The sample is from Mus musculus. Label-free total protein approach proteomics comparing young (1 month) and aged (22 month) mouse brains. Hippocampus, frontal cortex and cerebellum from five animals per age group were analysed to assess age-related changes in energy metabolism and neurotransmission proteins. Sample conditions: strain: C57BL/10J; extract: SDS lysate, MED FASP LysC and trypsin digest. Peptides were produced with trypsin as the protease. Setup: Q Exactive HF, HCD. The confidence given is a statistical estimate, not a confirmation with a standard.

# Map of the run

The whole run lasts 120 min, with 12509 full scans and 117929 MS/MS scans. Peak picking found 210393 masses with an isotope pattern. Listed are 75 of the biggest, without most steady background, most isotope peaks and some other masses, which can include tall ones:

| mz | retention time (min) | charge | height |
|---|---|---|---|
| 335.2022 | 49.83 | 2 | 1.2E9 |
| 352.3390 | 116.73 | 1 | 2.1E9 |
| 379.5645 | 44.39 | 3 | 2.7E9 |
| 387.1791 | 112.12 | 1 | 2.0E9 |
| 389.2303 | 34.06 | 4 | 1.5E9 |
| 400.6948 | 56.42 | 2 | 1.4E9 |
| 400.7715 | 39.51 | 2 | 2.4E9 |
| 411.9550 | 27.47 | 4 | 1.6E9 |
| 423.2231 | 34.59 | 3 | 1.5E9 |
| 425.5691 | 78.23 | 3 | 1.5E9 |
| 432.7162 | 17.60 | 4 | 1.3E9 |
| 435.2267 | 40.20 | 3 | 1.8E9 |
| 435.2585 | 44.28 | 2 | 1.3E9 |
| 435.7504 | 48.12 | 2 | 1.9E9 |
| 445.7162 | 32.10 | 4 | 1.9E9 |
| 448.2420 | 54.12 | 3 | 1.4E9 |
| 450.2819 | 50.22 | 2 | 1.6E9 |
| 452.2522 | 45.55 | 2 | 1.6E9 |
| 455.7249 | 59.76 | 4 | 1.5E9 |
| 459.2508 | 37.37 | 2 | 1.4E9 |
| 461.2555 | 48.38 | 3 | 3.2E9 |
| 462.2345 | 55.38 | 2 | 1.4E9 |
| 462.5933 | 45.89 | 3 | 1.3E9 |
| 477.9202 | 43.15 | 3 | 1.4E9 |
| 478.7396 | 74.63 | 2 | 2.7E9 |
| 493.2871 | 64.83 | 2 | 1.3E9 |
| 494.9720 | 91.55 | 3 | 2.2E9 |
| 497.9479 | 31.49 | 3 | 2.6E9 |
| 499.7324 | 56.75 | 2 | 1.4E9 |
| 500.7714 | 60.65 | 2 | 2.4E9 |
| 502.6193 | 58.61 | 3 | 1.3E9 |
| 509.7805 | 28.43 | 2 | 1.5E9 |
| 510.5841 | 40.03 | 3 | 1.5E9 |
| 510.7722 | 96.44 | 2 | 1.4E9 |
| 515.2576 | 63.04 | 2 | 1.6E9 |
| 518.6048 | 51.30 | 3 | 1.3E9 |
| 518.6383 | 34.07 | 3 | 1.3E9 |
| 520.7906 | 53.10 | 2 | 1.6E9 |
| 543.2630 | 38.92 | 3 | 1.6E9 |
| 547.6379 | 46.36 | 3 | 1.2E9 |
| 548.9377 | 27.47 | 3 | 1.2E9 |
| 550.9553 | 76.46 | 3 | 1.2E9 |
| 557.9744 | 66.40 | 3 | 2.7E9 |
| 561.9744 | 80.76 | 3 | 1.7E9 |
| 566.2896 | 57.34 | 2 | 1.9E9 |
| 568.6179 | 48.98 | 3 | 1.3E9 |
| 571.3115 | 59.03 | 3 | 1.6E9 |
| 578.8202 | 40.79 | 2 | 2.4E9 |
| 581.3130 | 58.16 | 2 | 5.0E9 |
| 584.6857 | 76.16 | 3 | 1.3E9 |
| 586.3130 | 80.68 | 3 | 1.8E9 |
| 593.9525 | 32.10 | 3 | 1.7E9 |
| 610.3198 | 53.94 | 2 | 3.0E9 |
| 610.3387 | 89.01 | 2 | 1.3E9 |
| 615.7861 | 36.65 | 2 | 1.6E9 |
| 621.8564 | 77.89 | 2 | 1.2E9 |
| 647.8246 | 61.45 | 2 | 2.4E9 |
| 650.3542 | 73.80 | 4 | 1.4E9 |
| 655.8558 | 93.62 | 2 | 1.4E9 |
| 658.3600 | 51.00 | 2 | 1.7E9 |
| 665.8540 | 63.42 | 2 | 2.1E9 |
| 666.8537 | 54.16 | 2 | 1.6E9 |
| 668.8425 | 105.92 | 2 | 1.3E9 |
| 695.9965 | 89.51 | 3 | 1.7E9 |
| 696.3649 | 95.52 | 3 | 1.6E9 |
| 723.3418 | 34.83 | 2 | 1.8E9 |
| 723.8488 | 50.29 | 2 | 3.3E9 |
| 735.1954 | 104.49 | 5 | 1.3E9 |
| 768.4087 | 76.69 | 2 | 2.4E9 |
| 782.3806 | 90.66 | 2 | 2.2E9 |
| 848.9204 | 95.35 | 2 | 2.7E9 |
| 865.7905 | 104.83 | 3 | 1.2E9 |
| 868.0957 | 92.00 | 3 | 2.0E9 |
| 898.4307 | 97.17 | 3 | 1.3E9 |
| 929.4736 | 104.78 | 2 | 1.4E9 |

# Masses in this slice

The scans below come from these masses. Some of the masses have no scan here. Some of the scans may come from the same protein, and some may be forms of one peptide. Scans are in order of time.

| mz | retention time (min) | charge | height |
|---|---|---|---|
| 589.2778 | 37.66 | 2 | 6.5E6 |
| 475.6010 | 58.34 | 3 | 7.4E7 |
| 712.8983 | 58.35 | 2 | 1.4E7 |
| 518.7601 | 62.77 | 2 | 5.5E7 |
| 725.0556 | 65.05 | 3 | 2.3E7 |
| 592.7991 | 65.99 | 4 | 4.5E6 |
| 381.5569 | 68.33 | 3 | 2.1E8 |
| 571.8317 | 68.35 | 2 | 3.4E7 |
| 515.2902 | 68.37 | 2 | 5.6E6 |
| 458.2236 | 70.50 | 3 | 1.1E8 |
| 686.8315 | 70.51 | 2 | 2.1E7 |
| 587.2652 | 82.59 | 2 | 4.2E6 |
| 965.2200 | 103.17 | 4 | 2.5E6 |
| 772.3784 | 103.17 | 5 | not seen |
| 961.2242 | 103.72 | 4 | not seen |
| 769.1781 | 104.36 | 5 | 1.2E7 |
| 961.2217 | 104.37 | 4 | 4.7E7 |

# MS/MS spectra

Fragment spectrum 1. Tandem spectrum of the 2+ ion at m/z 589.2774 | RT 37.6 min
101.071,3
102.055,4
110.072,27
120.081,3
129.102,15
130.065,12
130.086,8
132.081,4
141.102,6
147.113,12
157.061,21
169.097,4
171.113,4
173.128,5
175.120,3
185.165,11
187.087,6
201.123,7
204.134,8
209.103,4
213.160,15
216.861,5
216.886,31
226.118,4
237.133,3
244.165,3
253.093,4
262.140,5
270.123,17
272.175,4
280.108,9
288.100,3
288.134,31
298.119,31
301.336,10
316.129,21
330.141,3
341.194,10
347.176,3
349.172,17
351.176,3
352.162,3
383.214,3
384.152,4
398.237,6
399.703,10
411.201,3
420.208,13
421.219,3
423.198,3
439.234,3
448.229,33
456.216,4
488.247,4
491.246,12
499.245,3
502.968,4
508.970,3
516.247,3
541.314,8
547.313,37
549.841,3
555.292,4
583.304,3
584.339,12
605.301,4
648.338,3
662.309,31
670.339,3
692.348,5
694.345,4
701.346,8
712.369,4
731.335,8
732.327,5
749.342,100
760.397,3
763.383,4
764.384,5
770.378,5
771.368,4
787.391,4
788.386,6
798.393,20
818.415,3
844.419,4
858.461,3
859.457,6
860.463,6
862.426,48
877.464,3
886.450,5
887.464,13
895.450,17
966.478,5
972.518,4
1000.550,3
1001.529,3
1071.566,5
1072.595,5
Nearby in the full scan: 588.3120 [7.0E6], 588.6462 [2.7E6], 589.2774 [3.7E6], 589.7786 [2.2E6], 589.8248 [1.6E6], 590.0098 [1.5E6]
Proposed peptide: EWISGNAASDK (very high)
Source protein: CaM kinase-like vesicle-associated protein (Camkv, Q3UHL1)
Explained peaks: 102.055 [a1]; 129.102 [y1-H2O]; 130.086 [y1-NH3]; 147.113 [y1]; 262.140 [y2]; 288.134 [a2]; 298.119 [b2-H2O]; 316.129 [b2]; 330.141 [internal SGNA]; 349.172 [y3]; 411.201 [b3-H2O]; 420.208 [y4]; 488.247 [a4]; 491.246 [y5]; 516.247 [b4]; 662.309 [y7]; 731.335 [y8-H2O]; 749.342 [y8]; 844.419 [y9-H2O]; 862.426 [y9]

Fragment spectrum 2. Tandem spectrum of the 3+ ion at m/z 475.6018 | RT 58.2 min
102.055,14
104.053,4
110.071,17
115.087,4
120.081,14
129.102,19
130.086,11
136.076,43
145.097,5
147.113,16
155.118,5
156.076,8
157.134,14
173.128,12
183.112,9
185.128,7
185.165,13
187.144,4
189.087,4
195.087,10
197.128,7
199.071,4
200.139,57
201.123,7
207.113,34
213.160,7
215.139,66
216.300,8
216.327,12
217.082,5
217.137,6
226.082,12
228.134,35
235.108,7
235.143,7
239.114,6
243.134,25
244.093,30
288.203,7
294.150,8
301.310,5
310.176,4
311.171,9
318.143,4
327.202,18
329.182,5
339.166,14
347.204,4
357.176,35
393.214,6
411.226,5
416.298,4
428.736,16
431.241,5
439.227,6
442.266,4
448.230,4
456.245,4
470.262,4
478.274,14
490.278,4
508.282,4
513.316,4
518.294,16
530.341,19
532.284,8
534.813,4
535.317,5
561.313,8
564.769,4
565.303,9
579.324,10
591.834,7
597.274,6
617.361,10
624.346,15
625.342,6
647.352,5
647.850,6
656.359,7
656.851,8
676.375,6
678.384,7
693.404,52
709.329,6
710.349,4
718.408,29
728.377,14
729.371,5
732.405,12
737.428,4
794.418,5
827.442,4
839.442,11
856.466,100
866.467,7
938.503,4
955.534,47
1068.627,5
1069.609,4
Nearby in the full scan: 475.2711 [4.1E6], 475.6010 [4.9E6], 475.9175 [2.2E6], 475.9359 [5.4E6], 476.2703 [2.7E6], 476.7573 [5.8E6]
Proposed peptide: LENLVYYNRLK (very high)
Source protein: CaM kinase-like vesicle-associated protein (Camkv, Q3UHL1)
Explained peaks: 102.055 [immonium E]; 129.102 [y1-H2O]; 130.086 [y1-NH3]; 136.076 [immonium Y]; 147.113 [y1]; 185.165 [internal LV-CO]; 200.139 [y3-NH3²⁺]; 213.160 [internal LV]; 215.139 [a2]; 226.082 [internal EN-H2O]; 228.134 [internal NL]; 243.134 [b2]; 244.093 [internal EN]; 327.202 [internal NLV]; 329.182 [a3]; 339.166 [b3-H2O]; 347.204 [y5²⁺]; 357.176 [b3]; 416.298 [y3]; 428.736 [y6²⁺]; 442.266 [a4]; 456.245 [internal ENLV]; 470.262 [b4]; 478.274 [y7²⁺]; 513.316 [y4-NH3]; 530.341 [y4]; 534.813 [y8²⁺]; 535.317 [y8²⁺ isotope]; 591.834 [y9²⁺]; 597.274 [internal YYNR]; 647.352 [y10-H2O²⁺]; 647.850 [y10-NH3²⁺]; 656.359 [y10²⁺]; 676.375 [y5-NH3]; 693.404 [y5]; 839.442 [y6-NH3]; 856.466 [y6]; 938.503 [y7-NH3]; 955.534 [y7]; 1068.627 [y8]

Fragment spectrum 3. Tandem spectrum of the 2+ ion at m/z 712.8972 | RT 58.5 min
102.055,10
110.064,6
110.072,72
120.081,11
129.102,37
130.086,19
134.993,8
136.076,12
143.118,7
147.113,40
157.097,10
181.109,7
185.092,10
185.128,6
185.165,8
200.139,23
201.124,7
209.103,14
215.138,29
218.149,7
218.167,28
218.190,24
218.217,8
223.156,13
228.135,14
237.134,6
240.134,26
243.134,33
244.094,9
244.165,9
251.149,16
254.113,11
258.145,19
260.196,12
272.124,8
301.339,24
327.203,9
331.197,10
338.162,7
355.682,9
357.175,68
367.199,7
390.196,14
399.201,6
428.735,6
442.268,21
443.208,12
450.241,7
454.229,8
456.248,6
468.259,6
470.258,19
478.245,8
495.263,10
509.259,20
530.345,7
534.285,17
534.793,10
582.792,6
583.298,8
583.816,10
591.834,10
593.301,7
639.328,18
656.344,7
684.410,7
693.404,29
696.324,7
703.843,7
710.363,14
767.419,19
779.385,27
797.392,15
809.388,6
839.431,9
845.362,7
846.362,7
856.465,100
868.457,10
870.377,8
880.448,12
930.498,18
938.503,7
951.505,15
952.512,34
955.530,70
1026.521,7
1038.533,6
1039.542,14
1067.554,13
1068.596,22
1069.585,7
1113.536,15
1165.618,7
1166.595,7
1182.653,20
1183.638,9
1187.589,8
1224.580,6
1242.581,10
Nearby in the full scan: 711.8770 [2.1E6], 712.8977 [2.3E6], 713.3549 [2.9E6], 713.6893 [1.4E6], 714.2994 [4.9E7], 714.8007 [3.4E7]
The same neutral mass as scan 2, in a different charge state and at about the same time. Shared peaks include that scan's y1, y4, y5, y6, y6²⁺, y7, y9²⁺ and y10²⁺.
Proposed peptide: LENLVYYNRLK (very high)
Source protein: CaM kinase-like vesicle-associated protein (Camkv, Q3UHL1)
Explained peaks: 102.055 [immonium E]; 129.102 [y1-H2O]; 130.086 [y1-NH3]; 136.076 [immonium Y]; 147.113 [y1]; 215.138 [a2]; 243.134 [b2]; 260.196 [y2]; 327.203 [internal NLV]; 357.175 [b3]; 428.735 [y6²⁺]; 470.258 [b4]; 530.345 [y4]; 583.298 [b9²⁺]; 591.834 [y9²⁺]; 656.344 [y10²⁺]; 693.404 [y5]; 839.431 [y6-NH3]; 856.465 [y6]; 938.503 [y7-NH3]; 955.530 [y7]; 1182.653 [y9]

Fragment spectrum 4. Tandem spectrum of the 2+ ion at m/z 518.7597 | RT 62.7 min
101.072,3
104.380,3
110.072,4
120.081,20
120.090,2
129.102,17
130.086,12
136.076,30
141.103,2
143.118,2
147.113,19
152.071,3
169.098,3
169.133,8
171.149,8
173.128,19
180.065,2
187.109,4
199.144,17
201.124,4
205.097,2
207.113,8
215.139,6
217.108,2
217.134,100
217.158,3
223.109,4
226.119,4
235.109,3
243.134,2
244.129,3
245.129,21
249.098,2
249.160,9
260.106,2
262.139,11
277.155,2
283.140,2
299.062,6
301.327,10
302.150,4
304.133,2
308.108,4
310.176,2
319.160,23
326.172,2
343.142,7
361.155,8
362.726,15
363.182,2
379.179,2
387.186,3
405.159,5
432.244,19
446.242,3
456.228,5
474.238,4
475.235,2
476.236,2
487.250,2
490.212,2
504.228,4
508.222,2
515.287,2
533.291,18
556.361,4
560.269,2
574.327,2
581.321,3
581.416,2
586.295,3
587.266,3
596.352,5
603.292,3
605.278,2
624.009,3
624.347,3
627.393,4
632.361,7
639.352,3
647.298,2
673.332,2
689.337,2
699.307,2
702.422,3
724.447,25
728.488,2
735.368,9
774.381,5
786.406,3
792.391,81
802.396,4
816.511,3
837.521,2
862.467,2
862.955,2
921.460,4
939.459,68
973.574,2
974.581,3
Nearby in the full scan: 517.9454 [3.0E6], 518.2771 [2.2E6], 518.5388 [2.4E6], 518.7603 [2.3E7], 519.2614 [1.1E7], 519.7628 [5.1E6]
Proposed peptide: PFGCVTLGDK (very high)
Source protein: CaM kinase-like vesicle-associated protein (Camkv, Q3UHL1)
Explained peaks: 120.081 [immonium F]; 129.102 [y1-H2O]; 130.086 [y1-NH3]; 147.113 [y1]; 173.128 [internal VT-CO]; 201.124 [internal VT]; 205.097 [internal FG]; 215.139 [internal TL]; 217.134 [a2]; 244.129 [y2-H2O]; 245.129 [b2]; 260.106 [internal GCV]; 262.139 [y2]; 302.150 [b3]; 304.133 [internal CVT]; 308.108 [internal FGC]; 319.160 [y3]; 361.155 [internal GCVT]; 387.186 [internal TLGD]; 405.159 [b4]; 432.244 [y4]; 476.236 [a5]; 504.228 [b5]; 533.291 [y5]; 587.266 [b6-H2O]; 605.278 [b6]; 632.361 [y6]; 735.368 [y7]; 774.381 [y8-H2O]; 792.391 [y8]; 939.459 [y9]

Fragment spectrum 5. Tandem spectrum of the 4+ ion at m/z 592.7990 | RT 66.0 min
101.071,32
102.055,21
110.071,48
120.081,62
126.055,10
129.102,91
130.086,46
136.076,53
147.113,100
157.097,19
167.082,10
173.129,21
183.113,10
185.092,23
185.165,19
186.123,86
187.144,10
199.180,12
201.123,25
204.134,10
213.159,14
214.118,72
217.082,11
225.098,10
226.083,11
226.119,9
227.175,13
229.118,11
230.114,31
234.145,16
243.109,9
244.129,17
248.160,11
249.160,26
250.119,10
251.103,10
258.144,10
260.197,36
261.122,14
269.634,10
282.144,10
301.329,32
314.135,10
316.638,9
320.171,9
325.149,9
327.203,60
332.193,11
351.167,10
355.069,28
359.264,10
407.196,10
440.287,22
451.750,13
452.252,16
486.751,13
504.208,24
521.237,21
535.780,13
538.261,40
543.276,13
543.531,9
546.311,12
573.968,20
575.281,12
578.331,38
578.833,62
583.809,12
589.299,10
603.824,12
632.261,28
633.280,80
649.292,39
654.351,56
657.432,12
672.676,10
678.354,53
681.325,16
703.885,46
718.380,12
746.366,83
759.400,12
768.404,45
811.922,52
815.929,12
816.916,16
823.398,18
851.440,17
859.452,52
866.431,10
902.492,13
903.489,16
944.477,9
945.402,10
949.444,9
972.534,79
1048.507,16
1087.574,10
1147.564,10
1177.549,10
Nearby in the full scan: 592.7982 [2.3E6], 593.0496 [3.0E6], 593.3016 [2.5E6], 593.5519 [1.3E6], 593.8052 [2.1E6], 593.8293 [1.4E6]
Proposed peptide: KN(+0.98)YNQPSEVTDRYDLGQVIK (high)
Source protein: CaM kinase-like vesicle-associated protein (Camkv, Q3UHL1)
Explained peaks: 101.071 [immonium Q]; 102.055 [immonium E]; 129.102 [y1-H2O]; 130.086 [y1-NH3]; 136.076 [immonium Y]; 147.113 [y1]; 226.119 [b2-H2O]; 244.129 [b2]; 260.197 [y2]; 261.122 [b4²⁺]; 314.135 [internal PSE]; 316.638 [b5-NH3²⁺]; 325.149 [b5²⁺]; 359.264 [y3]; 407.196 [b3]; 504.208 [b4-NH3]; 521.237 [b4]; 546.311 [y9²⁺]; 573.968 [y15³⁺]; 603.824 [y10²⁺]; 632.261 [b5-NH3]; 649.292 [b5]; 654.351 [y11²⁺]; 657.432 [y6]; 703.885 [y12²⁺]; 759.400 [y13-H2O²⁺]; 768.404 [y13²⁺]; 811.922 [y14²⁺]; 851.440 [y15-H2O²⁺]; 945.402 [b8-NH3]

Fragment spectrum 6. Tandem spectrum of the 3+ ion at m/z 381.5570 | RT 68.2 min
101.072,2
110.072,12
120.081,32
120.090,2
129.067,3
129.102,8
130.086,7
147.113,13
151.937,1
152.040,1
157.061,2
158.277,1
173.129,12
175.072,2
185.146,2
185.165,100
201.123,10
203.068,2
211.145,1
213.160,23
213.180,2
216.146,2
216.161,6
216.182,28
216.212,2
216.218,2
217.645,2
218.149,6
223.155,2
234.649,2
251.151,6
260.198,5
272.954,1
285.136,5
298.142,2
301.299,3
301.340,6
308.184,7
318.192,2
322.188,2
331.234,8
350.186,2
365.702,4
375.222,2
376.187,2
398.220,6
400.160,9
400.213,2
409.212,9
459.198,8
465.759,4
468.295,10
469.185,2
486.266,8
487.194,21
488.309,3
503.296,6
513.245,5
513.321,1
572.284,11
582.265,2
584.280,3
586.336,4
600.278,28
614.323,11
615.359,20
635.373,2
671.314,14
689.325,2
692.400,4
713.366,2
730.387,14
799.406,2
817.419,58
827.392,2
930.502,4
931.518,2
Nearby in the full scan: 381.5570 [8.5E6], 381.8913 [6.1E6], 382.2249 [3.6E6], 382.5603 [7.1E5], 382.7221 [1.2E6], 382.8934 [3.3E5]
Proposed peptide: IVISDFHLAK (very high)
Source protein: CaM kinase-like vesicle-associated protein (Camkv, Q3UHL1)
Explained peaks: 110.072 [immonium H]; 120.081 [immonium F]; 129.102 [y1-H2O]; 130.086 [y1-NH3]; 147.113 [y1]; 175.072 [internal SD-CO]; 185.165 [a2]; 201.123 [y2-NH3]; 203.068 [internal SD]; 213.160 [b2]; 218.149 [y2]; 223.155 [internal HL-CO]; 234.649 [y4²⁺]; 251.151 [internal HL]; 285.136 [internal FH]; 308.184 [y5²⁺]; 322.188 [internal HLA]; 331.234 [y3]; 398.220 [internal FHL]; 400.160 [internal DFH]; 409.212 [y7²⁺]; 465.759 [y8²⁺]; 468.295 [y4]; 487.194 [internal SDFH]; 513.245 [internal DFHL]; 615.359 [y5]; 713.366 [y6-NH3]; 730.387 [y6]; 799.406 [y7-H2O]; 817.419 [y7]; 930.502 [y8]
Likely interfering peptide: AGFLDLK, 2+, precursor 382.22. Ions: 129.067 [b2]; 260.198 [y2]; 375.222 [y3]; 488.309 [y4]; 635.373 [y5]; 692.400 [y6]

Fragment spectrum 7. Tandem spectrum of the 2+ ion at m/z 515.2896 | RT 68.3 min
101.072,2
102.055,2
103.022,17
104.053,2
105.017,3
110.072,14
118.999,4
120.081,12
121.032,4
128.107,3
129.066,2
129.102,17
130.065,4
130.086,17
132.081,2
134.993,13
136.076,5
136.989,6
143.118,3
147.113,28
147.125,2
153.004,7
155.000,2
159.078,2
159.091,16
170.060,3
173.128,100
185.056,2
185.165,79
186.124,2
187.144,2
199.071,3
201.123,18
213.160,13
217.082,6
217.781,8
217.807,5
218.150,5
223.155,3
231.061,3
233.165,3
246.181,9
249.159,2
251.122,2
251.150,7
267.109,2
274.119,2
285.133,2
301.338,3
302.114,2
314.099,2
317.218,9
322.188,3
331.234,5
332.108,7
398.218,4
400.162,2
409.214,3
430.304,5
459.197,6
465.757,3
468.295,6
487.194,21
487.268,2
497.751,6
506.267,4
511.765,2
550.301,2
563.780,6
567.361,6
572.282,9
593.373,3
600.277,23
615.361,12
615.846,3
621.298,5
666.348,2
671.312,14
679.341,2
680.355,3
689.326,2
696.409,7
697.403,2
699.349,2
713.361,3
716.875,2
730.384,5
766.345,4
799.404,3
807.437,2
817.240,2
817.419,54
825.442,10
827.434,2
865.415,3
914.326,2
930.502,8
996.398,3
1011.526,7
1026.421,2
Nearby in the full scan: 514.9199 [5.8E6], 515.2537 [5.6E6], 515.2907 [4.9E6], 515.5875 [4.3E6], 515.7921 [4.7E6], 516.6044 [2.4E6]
Relative to scan 6, this peptide measures about 113.08 Da lighter. The peaks in common include that scan's y3, y4, y5, y6, y7, y7²⁺, y8 and y8²⁺.
Proposed peptide: VISDFHLAK (very high)
Source protein: CaM kinase-like vesicle-associated protein (Camkv, Q3UHL1)
Explained peaks: 110.072 [immonium H]; 120.081 [immonium F]; 129.102 [y1-H2O]; 130.086 [y1-NH3]; 147.113 [y1]; 185.165 [a2]; 201.123 [y2-NH3]; 213.160 [b2]; 218.150 [y2]; 322.188 [internal HLA]; 331.234 [y3]; 398.218 [internal FHL]; 400.162 [internal DFH]; 409.214 [y7²⁺]; 465.757 [y8²⁺]; 468.295 [y4]; 487.194 [internal SDFH]; 615.361 [y5]; 699.349 [b6]; 713.361 [y6-NH3]; 730.384 [y6]; 799.404 [y7-H2O]; 817.419 [y7]; 930.502 [y8]

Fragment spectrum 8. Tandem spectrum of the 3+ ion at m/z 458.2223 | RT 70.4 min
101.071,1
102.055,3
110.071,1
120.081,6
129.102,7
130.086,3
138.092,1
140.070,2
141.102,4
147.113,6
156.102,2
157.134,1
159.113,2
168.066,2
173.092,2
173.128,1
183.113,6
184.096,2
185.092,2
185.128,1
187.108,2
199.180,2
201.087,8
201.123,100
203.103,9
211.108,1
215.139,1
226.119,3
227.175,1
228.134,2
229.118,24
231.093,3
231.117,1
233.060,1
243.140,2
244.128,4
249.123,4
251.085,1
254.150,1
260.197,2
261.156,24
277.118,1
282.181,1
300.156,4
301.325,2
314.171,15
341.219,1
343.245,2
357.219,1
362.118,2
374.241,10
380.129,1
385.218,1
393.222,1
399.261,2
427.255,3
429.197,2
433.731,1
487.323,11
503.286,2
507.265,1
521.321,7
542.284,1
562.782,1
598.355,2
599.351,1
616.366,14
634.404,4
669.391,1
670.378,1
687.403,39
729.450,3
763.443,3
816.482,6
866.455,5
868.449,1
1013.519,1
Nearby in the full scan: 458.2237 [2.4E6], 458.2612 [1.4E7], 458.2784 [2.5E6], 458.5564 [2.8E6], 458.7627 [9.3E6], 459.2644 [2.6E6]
Proposed peptide: TEEFCEIFRAK (very high)
Source protein: CaM kinase-like vesicle-associated protein (Camkv, Q3UHL1)
Explained peaks: 102.055 [immonium E]; 120.081 [immonium F]; 129.102 [y1-H2O]; 130.086 [y1-NH3]; 147.113 [y1]; 201.123 [y2-NH3]; 203.103 [a2]; 362.118 [internal EFC-H2O]; 380.129 [internal EFC]; 433.731 [y7²⁺]; 507.265 [y8²⁺]; 521.321 [y4]; 562.782 [y9-H2O²⁺]; 634.404 [y5]; 763.443 [y6]; 866.455 [y7]; 1013.519 [y8]
Likely interfering peptide: DLAELINK, 2+, precursor 458.26. Ions: 229.118 [b2]; 261.156 [y2]; 300.156 [b3]; 374.241 [y3]; 429.197 [b4]; 487.323 [y4]; 542.284 [b5]; 616.366 [y5]; 687.403 [y6]

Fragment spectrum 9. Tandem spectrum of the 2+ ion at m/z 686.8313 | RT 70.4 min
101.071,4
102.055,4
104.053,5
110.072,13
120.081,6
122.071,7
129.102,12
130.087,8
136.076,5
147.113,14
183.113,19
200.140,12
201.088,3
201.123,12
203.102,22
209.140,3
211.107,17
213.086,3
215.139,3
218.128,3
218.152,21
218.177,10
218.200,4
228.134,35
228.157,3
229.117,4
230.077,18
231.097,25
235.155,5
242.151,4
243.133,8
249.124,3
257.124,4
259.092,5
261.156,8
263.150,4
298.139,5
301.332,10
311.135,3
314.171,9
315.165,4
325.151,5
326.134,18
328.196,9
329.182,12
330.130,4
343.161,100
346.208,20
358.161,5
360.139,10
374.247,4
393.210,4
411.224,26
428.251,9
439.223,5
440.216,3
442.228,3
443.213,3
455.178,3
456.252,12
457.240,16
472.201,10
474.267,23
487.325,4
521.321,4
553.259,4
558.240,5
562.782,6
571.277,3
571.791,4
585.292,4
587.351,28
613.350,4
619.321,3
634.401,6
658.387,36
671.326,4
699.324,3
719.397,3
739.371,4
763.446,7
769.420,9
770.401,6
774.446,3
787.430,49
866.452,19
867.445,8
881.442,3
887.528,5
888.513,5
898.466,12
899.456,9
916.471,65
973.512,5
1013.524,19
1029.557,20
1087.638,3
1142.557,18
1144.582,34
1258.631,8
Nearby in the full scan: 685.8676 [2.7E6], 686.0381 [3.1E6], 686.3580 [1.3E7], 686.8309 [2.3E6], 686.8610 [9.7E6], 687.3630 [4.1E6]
The same neutral mass as scan 8, at another charge and at about the same time. Recurring here: that scan's y1, y4, y5, y6, y7 and y8.
Proposed peptide: TEEFCEIFRAK (very high)
Source protein: CaM kinase-like vesicle-associated protein (Camkv, Q3UHL1)
Explained peaks: 102.055 [immonium E]; 120.081 [immonium F]; 129.102 [y1-H2O]; 130.087 [y1-NH3]; 147.113 [y1]; 200.140 [y2-H2O]; 201.123 [y2-NH3]; 203.102 [a2]; 213.086 [b2-H2O]; 218.152 [y2]; 231.097 [b2]; 360.139 [b3]; 374.247 [y3]; 521.321 [y4]; 562.782 [y9-H2O²⁺]; 571.791 [y9²⁺]; 634.401 [y5]; 763.446 [y6]; 866.452 [y7]; 1013.524 [y8]; 1142.557 [y9]
Likely interfering peptide: LNDLEEALQQAK, 2+, precursor 686.36. Ions: 228.134 [b2]; 343.161 [b3]; 346.208 [y3]; 474.267 [y4]; 585.292 [b5]; 587.351 [y5]; 658.387 [y6]; 787.430 [y7]; 916.471 [y8]; 1029.557 [y9]; 1144.582 [y10]; 1258.631 [y11]

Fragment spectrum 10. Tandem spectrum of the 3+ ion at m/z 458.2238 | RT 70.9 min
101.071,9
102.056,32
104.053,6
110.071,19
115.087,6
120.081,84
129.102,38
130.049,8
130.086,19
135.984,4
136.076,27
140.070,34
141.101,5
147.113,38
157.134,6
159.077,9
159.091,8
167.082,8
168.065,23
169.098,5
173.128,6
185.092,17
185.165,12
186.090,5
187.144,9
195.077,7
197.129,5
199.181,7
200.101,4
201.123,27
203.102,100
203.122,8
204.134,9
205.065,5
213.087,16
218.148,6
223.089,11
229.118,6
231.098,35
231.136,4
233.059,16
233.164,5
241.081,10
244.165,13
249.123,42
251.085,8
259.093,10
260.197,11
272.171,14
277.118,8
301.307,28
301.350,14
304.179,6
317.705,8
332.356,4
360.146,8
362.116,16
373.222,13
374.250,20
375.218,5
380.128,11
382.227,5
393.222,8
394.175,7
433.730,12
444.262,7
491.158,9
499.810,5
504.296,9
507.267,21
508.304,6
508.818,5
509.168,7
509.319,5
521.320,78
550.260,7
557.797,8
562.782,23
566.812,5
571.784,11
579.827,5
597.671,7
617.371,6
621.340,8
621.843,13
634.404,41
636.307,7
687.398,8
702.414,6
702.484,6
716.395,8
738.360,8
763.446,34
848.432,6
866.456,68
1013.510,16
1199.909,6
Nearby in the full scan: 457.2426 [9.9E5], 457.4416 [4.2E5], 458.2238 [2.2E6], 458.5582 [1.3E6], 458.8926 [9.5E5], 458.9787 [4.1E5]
The same neutral mass as scan 9, in a different charge state and at about the same time. Recurring here: that scan's y1, y2, y3, y4, y5, y6, y7 and y9²⁺.
Proposed peptide: TEEFCEIFRAK (very high)
Source protein: CaM kinase-like vesicle-associated protein (Camkv, Q3UHL1)
Explained peaks: 102.056 [immonium E]; 120.081 [immonium F]; 129.102 [y1-H2O]; 130.086 [y1-NH3]; 147.113 [y1]; 201.123 [y2-NH3]; 203.102 [a2]; 205.065 [internal CE-CO]; 213.087 [b2-H2O]; 218.148 [y2]; 223.089 [internal FC-CO]; 231.098 [b2]; 233.059 [internal CE]; 241.081 [internal EE-H2O]; 249.123 [internal EF-CO]; 251.085 [internal FC]; 259.093 [internal EE]; 277.118 [internal EF]; 304.179 [internal FR]; 317.705 [y5²⁺]; 362.116 [internal EFC-H2O]; 373.222 [y6-H2O²⁺]; 374.250 [y3]; 380.128 [internal EFC]; 382.227 [y6²⁺]; 433.730 [y7²⁺]; 504.296 [y4-NH3]; 507.267 [y8²⁺]; 509.168 [internal EEFC]; 521.320 [y4]; 562.782 [y9-H2O²⁺]; 571.784 [y9²⁺]; 617.371 [y5-NH3]; 634.404 [y5]; 636.307 [y10²⁺]; 763.446 [y6]; 866.456 [y7]

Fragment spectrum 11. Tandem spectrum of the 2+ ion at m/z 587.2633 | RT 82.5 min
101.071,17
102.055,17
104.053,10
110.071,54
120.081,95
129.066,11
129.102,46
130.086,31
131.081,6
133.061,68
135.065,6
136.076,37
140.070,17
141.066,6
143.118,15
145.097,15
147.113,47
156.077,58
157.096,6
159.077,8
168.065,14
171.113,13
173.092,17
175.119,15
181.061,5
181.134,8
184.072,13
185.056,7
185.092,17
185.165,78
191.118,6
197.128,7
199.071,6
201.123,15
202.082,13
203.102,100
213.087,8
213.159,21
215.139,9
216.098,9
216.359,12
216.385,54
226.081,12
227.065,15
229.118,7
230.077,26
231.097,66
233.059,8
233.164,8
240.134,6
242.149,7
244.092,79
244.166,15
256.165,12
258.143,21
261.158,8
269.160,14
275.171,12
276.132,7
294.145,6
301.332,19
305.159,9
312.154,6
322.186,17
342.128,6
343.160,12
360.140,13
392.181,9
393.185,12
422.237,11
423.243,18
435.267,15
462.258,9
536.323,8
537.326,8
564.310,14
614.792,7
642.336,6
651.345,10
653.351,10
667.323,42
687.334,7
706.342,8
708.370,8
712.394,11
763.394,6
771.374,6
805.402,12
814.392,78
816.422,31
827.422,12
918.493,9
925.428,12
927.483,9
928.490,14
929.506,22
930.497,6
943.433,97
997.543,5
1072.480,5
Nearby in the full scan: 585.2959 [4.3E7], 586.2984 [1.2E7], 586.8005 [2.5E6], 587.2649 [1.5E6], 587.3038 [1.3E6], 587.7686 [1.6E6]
Against scan 8, the neutral mass is about 199.13 Da lighter. Moved by the same mass: scan 8's y4 to 322.186 (y2 here), y5 to 435.267 (y3 here), y6 to 564.310 (y4 here), y7 to 667.323 (y5 here), y8 to 814.392 (y6 here).
Proposed peptide: TEEFCEIFR (very high)
Source protein: CaM kinase-like vesicle-associated protein (Camkv, Q3UHL1)
Explained peaks: 102.055 [immonium E]; 120.081 [immonium F]; 175.119 [y1]; 203.102 [a2]; 213.087 [b2-H2O]; 231.097 [b2]; 305.159 [y2-NH3]; 322.186 [y2]; 342.128 [b3-H2O]; 360.140 [b3]; 435.267 [y3]; 564.310 [y4]; 667.323 [y5]; 814.392 [y6]; 925.428 [y7-H2O]; 943.433 [y7]; 1072.480 [y8]

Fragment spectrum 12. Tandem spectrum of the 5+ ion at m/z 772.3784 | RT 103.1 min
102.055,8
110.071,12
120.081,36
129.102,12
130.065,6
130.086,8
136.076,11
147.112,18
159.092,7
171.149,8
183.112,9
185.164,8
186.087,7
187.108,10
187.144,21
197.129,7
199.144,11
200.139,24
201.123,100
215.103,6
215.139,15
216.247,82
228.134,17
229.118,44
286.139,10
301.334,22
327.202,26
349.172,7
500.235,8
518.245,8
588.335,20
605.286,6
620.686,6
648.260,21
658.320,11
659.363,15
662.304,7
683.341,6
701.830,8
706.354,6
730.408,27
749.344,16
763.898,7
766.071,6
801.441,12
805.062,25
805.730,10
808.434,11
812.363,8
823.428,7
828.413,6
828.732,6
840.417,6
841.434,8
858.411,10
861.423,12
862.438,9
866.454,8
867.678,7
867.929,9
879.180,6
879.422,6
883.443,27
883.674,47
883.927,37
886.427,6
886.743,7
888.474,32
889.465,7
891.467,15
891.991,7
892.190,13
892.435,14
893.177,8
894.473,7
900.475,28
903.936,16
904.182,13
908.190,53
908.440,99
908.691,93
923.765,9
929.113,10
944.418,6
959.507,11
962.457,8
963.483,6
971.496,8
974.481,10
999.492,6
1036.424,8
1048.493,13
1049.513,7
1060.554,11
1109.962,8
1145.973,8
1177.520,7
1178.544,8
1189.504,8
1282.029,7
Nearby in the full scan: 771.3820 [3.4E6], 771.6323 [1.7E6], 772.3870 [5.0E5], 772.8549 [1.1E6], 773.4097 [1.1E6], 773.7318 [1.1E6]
Against scan 1, this peptide measures about 2680.32 Da heavier. The peaks in common include that scan's y1, y3, y7, y8 and y9.
Proposed peptide: DLVTRLM(+15.99)EVEQDQRITAEEAISHEWISGNAASDK (high)
Source protein: CaM kinase-like vesicle-associated protein (Camkv, Q3UHL1)
Explained peaks: 102.055 [immonium E]; 110.071 [immonium H]; 129.102 [y1-H2O]; 130.086 [y1-NH3]; 147.112 [y1]; 159.092 [immonium W]; 201.123 [a2]; 229.118 [b2]; 349.172 [y3]; 605.286 [y6]; 662.304 [y7]; 749.344 [y8]; 805.062 [y22³⁺]; 828.413 [b7-NH3]; 862.438 [y9]; 929.113 [y25³⁺]; 963.483 [b16-H2O²⁺]; 974.481 [b8]; 999.492 [b25³⁺]; 1048.493 [y10]

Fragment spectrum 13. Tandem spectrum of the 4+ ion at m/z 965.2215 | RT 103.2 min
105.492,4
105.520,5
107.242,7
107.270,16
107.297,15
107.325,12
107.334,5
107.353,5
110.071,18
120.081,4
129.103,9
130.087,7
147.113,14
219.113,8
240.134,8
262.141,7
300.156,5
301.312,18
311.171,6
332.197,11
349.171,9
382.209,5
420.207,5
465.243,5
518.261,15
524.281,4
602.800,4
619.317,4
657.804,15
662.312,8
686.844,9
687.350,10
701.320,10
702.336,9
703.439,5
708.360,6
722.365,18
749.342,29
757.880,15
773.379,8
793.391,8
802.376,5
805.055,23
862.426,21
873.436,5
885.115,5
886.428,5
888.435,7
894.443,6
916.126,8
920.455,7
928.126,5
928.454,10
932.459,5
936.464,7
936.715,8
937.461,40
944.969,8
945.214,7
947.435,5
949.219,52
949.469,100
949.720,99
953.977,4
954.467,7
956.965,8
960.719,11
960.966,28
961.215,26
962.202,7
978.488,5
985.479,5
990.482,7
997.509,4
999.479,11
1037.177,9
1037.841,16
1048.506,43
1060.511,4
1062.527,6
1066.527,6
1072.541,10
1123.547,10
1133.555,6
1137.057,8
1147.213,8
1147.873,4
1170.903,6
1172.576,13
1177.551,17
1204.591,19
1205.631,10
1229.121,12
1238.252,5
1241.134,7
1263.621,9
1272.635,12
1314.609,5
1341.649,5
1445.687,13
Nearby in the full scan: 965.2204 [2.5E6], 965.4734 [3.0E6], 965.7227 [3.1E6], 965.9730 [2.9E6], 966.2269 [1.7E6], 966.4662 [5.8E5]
Same neutral mass as scan 12, in a different charge state and at about the same time. The peaks in common include scan 12's b25³⁺, y1, y3, y7, y8, y9, y10 and y22³⁺.
Proposed peptide: DLVTRLM(+15.99)EVEQDQRITAEEAISHEWISGNAASDK (high)
Source protein: CaM kinase-like vesicle-associated protein (Camkv, Q3UHL1)
Explained peaks: 110.071 [immonium H]; 129.103 [y1-H2O]; 130.087 [y1-NH3]; 147.113 [y1]; 262.141 [y2]; 349.171 [y3]; 420.207 [y4]; 657.804 [y12²⁺]; 662.312 [y7]; 701.320 [y13²⁺]; 749.342 [y8]; 793.391 [y15²⁺]; 805.055 [y22³⁺]; 862.426 [y9]; 894.443 [b23³⁺]; 936.464 [y33⁴⁺]; 936.715 [y33⁴⁺ isotope]; 937.461 [b24³⁺]; 949.219 [precursor-CH4SO⁴⁺]; 949.469 [precursor-CH4SO⁴⁺ isotope]; 949.720 [precursor-CH4SO⁴⁺ 2nd isotope]; 960.719 [precursor-H2O⁴⁺]; 960.966 [precursor-NH3⁴⁺]; 961.215 [precursor-NH3⁴⁺ isotope]; 999.479 [b25³⁺]; 1037.177 [b26³⁺]; 1048.506 [y10]; 1072.541 [b18²⁺]; 1137.057 [b19²⁺]; 1172.576 [b20²⁺]; 1177.551 [y11]; 1229.121 [b21²⁺]; 1263.621 [b22-H2O²⁺]; 1272.635 [b22²⁺]; 1314.609 [y12]; 1445.687 [b12]

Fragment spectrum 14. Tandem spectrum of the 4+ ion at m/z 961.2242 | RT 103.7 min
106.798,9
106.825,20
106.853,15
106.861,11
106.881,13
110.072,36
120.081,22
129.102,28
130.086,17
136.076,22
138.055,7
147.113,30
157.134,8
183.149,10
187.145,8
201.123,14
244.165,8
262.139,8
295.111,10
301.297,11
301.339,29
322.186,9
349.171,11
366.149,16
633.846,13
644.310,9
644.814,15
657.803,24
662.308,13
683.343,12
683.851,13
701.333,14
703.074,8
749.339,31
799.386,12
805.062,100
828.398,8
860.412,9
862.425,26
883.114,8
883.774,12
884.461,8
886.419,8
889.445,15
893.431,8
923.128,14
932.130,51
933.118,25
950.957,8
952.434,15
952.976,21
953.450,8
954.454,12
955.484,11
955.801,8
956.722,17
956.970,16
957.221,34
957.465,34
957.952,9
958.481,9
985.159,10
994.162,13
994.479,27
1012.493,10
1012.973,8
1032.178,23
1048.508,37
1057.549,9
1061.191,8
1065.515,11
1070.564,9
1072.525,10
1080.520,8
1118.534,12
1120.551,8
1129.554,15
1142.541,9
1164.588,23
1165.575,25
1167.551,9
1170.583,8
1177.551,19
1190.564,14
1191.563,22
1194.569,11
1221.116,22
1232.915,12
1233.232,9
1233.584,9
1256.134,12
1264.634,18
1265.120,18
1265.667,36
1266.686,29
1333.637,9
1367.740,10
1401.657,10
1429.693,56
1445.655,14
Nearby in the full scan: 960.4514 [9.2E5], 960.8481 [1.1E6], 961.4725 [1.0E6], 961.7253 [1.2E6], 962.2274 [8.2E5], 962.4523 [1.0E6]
Against scan 12, this peptide measures about 15.99 Da lighter. Recurring here: scan 12's y1, y3, y7, y8, y9, y10 and y22³⁺. Shifted by that mass, divided by the ion's charge: scan 12's b25³⁺ to 994.162.
Proposed peptide: DLVTRLMEVEQDQRITAEEAISHEWISGNAASDK (high)
Source protein: CaM kinase-like vesicle-associated protein (Camkv, Q3UHL1)
Explained peaks: 110.072 [immonium H]; 129.102 [y1-H2O]; 130.086 [y1-NH3]; 147.113 [y1]; 201.123 [a2]; 262.139 [y2]; 349.171 [y3]; 644.310 [y7-H2O]; 657.803 [y12²⁺]; 662.308 [y7]; 701.333 [y13²⁺]; 749.339 [y8]; 805.062 [y22³⁺]; 862.425 [y9]; 932.130 [b24³⁺]; 955.484 [b16-H2O²⁺]; 956.722 [precursor-H2O⁴⁺]; 956.970 [precursor-NH3⁴⁺]; 957.221 [precursor-NH3⁴⁺ isotope]; 957.465 [precursor-NH3⁴⁺ 2nd isotope]; 957.952 [y18²⁺]; 994.162 [b25³⁺]; 1048.508 [y10]; 1120.551 [b19-NH3²⁺]; 1164.588 [b20²⁺]; 1177.551 [y11]; 1221.116 [b21²⁺]; 1256.134 [b22-NH3²⁺]; 1264.634 [b22²⁺]; 1401.657 [y13]; 1429.693 [b12]

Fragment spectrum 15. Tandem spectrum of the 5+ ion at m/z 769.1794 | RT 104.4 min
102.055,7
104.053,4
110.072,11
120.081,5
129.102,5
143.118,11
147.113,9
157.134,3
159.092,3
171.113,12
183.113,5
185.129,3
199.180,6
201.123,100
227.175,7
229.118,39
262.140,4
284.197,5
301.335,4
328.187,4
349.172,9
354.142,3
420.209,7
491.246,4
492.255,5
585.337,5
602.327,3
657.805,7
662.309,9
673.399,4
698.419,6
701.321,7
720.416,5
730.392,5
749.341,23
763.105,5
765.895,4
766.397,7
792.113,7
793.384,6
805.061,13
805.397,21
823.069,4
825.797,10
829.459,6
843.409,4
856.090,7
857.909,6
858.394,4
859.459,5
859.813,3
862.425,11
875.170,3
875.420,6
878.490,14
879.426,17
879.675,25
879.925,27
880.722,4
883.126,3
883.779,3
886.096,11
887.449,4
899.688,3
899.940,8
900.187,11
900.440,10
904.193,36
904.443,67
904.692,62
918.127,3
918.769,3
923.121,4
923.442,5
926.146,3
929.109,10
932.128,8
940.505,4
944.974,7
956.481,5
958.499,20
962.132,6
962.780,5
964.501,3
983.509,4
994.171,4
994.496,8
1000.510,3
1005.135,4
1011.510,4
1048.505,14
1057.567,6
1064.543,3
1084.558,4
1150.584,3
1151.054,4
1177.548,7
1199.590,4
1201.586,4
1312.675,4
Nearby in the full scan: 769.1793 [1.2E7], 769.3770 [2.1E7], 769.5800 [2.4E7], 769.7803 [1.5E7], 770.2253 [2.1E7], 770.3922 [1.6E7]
The same neutral mass as scan 14, in a different charge state. Recurring here: scan 14's y7, y8, y9, y10, y11, y12²⁺, y13²⁺ and y22³⁺.
Proposed peptide: DLVTRLMEVEQDQRITAEEAISHEWISGNAASDK (very high)
Source protein: CaM kinase-like vesicle-associated protein (Camkv, Q3UHL1)
Explained peaks: 102.055 [immonium E]; 104.053 [immonium M]; 110.072 [immonium H]; 129.102 [y1-H2O]; 147.113 [y1]; 157.134 [internal AI-CO]; 159.092 [immonium W]; 185.129 [internal AI]; 201.123 [a2]; 229.118 [b2]; 262.140 [y2]; 328.187 [b3]; 349.172 [y3]; 354.142 [internal SHE]; 420.209 [y4]; 491.246 [y5]; 585.337 [b5]; 657.805 [y12²⁺]; 662.309 [y7]; 698.419 [b6]; 701.321 [y13²⁺]; 749.341 [y8]; 793.384 [y15²⁺]; 805.061 [y22³⁺]; 805.397 [y22³⁺ isotope]; 829.459 [b7]; 843.409 [y23³⁺]; 857.909 [y16²⁺]; 862.425 [y9]; 886.096 [y24³⁺]; 929.109 [y25³⁺]; 932.128 [b24³⁺]; 940.505 [b8-H2O]; 958.499 [b8]; 962.132 [y26³⁺]; 964.501 [b16²⁺]; 1005.135 [y27³⁺]; 1048.505 [y10]; 1057.567 [b9]; 1064.543 [b18²⁺]; 1177.548 [y11]

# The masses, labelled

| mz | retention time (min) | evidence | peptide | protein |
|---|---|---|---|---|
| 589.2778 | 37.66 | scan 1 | EWISGNAASDK | Camkv |
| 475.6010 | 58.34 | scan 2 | LENLVYYNRLK | Camkv |
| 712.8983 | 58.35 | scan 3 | LENLVYYNRLK | Camkv |
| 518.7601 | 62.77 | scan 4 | PFGCVTLGDK | Camkv |
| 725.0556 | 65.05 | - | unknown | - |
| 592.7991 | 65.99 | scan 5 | KN(+0.98)YNQPSEVTDRYDLGQVIK | Camkv |
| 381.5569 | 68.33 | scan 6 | IVISDFHLAK | Camkv |
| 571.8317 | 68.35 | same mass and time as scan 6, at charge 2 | IVISDFHLAK | Camkv |
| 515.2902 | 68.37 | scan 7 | VISDFHLAK | Camkv |
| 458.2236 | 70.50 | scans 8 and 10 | TEEFCEIFRAK | Camkv |
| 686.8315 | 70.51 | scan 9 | TEEFCEIFRAK | Camkv |
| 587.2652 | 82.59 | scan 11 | TEEFCEIFR | Camkv |
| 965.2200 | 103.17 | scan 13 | DLVTRLM(+15.99)EVEQDQRITAEEAISHEWISGNAASDK | Camkv |
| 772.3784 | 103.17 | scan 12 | DLVTRLM(+15.99)EVEQDQRITAEEAISHEWISGNAASDK | Camkv |
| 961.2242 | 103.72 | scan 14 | DLVTRLMEVEQDQRITAEEAISHEWISGNAASDK | Camkv |
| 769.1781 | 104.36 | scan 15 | DLVTRLMEVEQDQRITAEEAISHEWISGNAASDK | Camkv |
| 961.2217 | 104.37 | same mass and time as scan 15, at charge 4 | DLVTRLMEVEQDQRITAEEAISHEWISGNAASDK | Camkv |

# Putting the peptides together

- Scans 1, 2, 3, 4, 5, 6, 7, 8, 9, 10, 11, 12, 13, 14 and 15: 9 peptides of CaM kinase-like vesicle-associated protein (Camkv, Q3UHL1). These scans cover residues 2-42, 148-158, 162-171 and 261-294 of its 512 residues.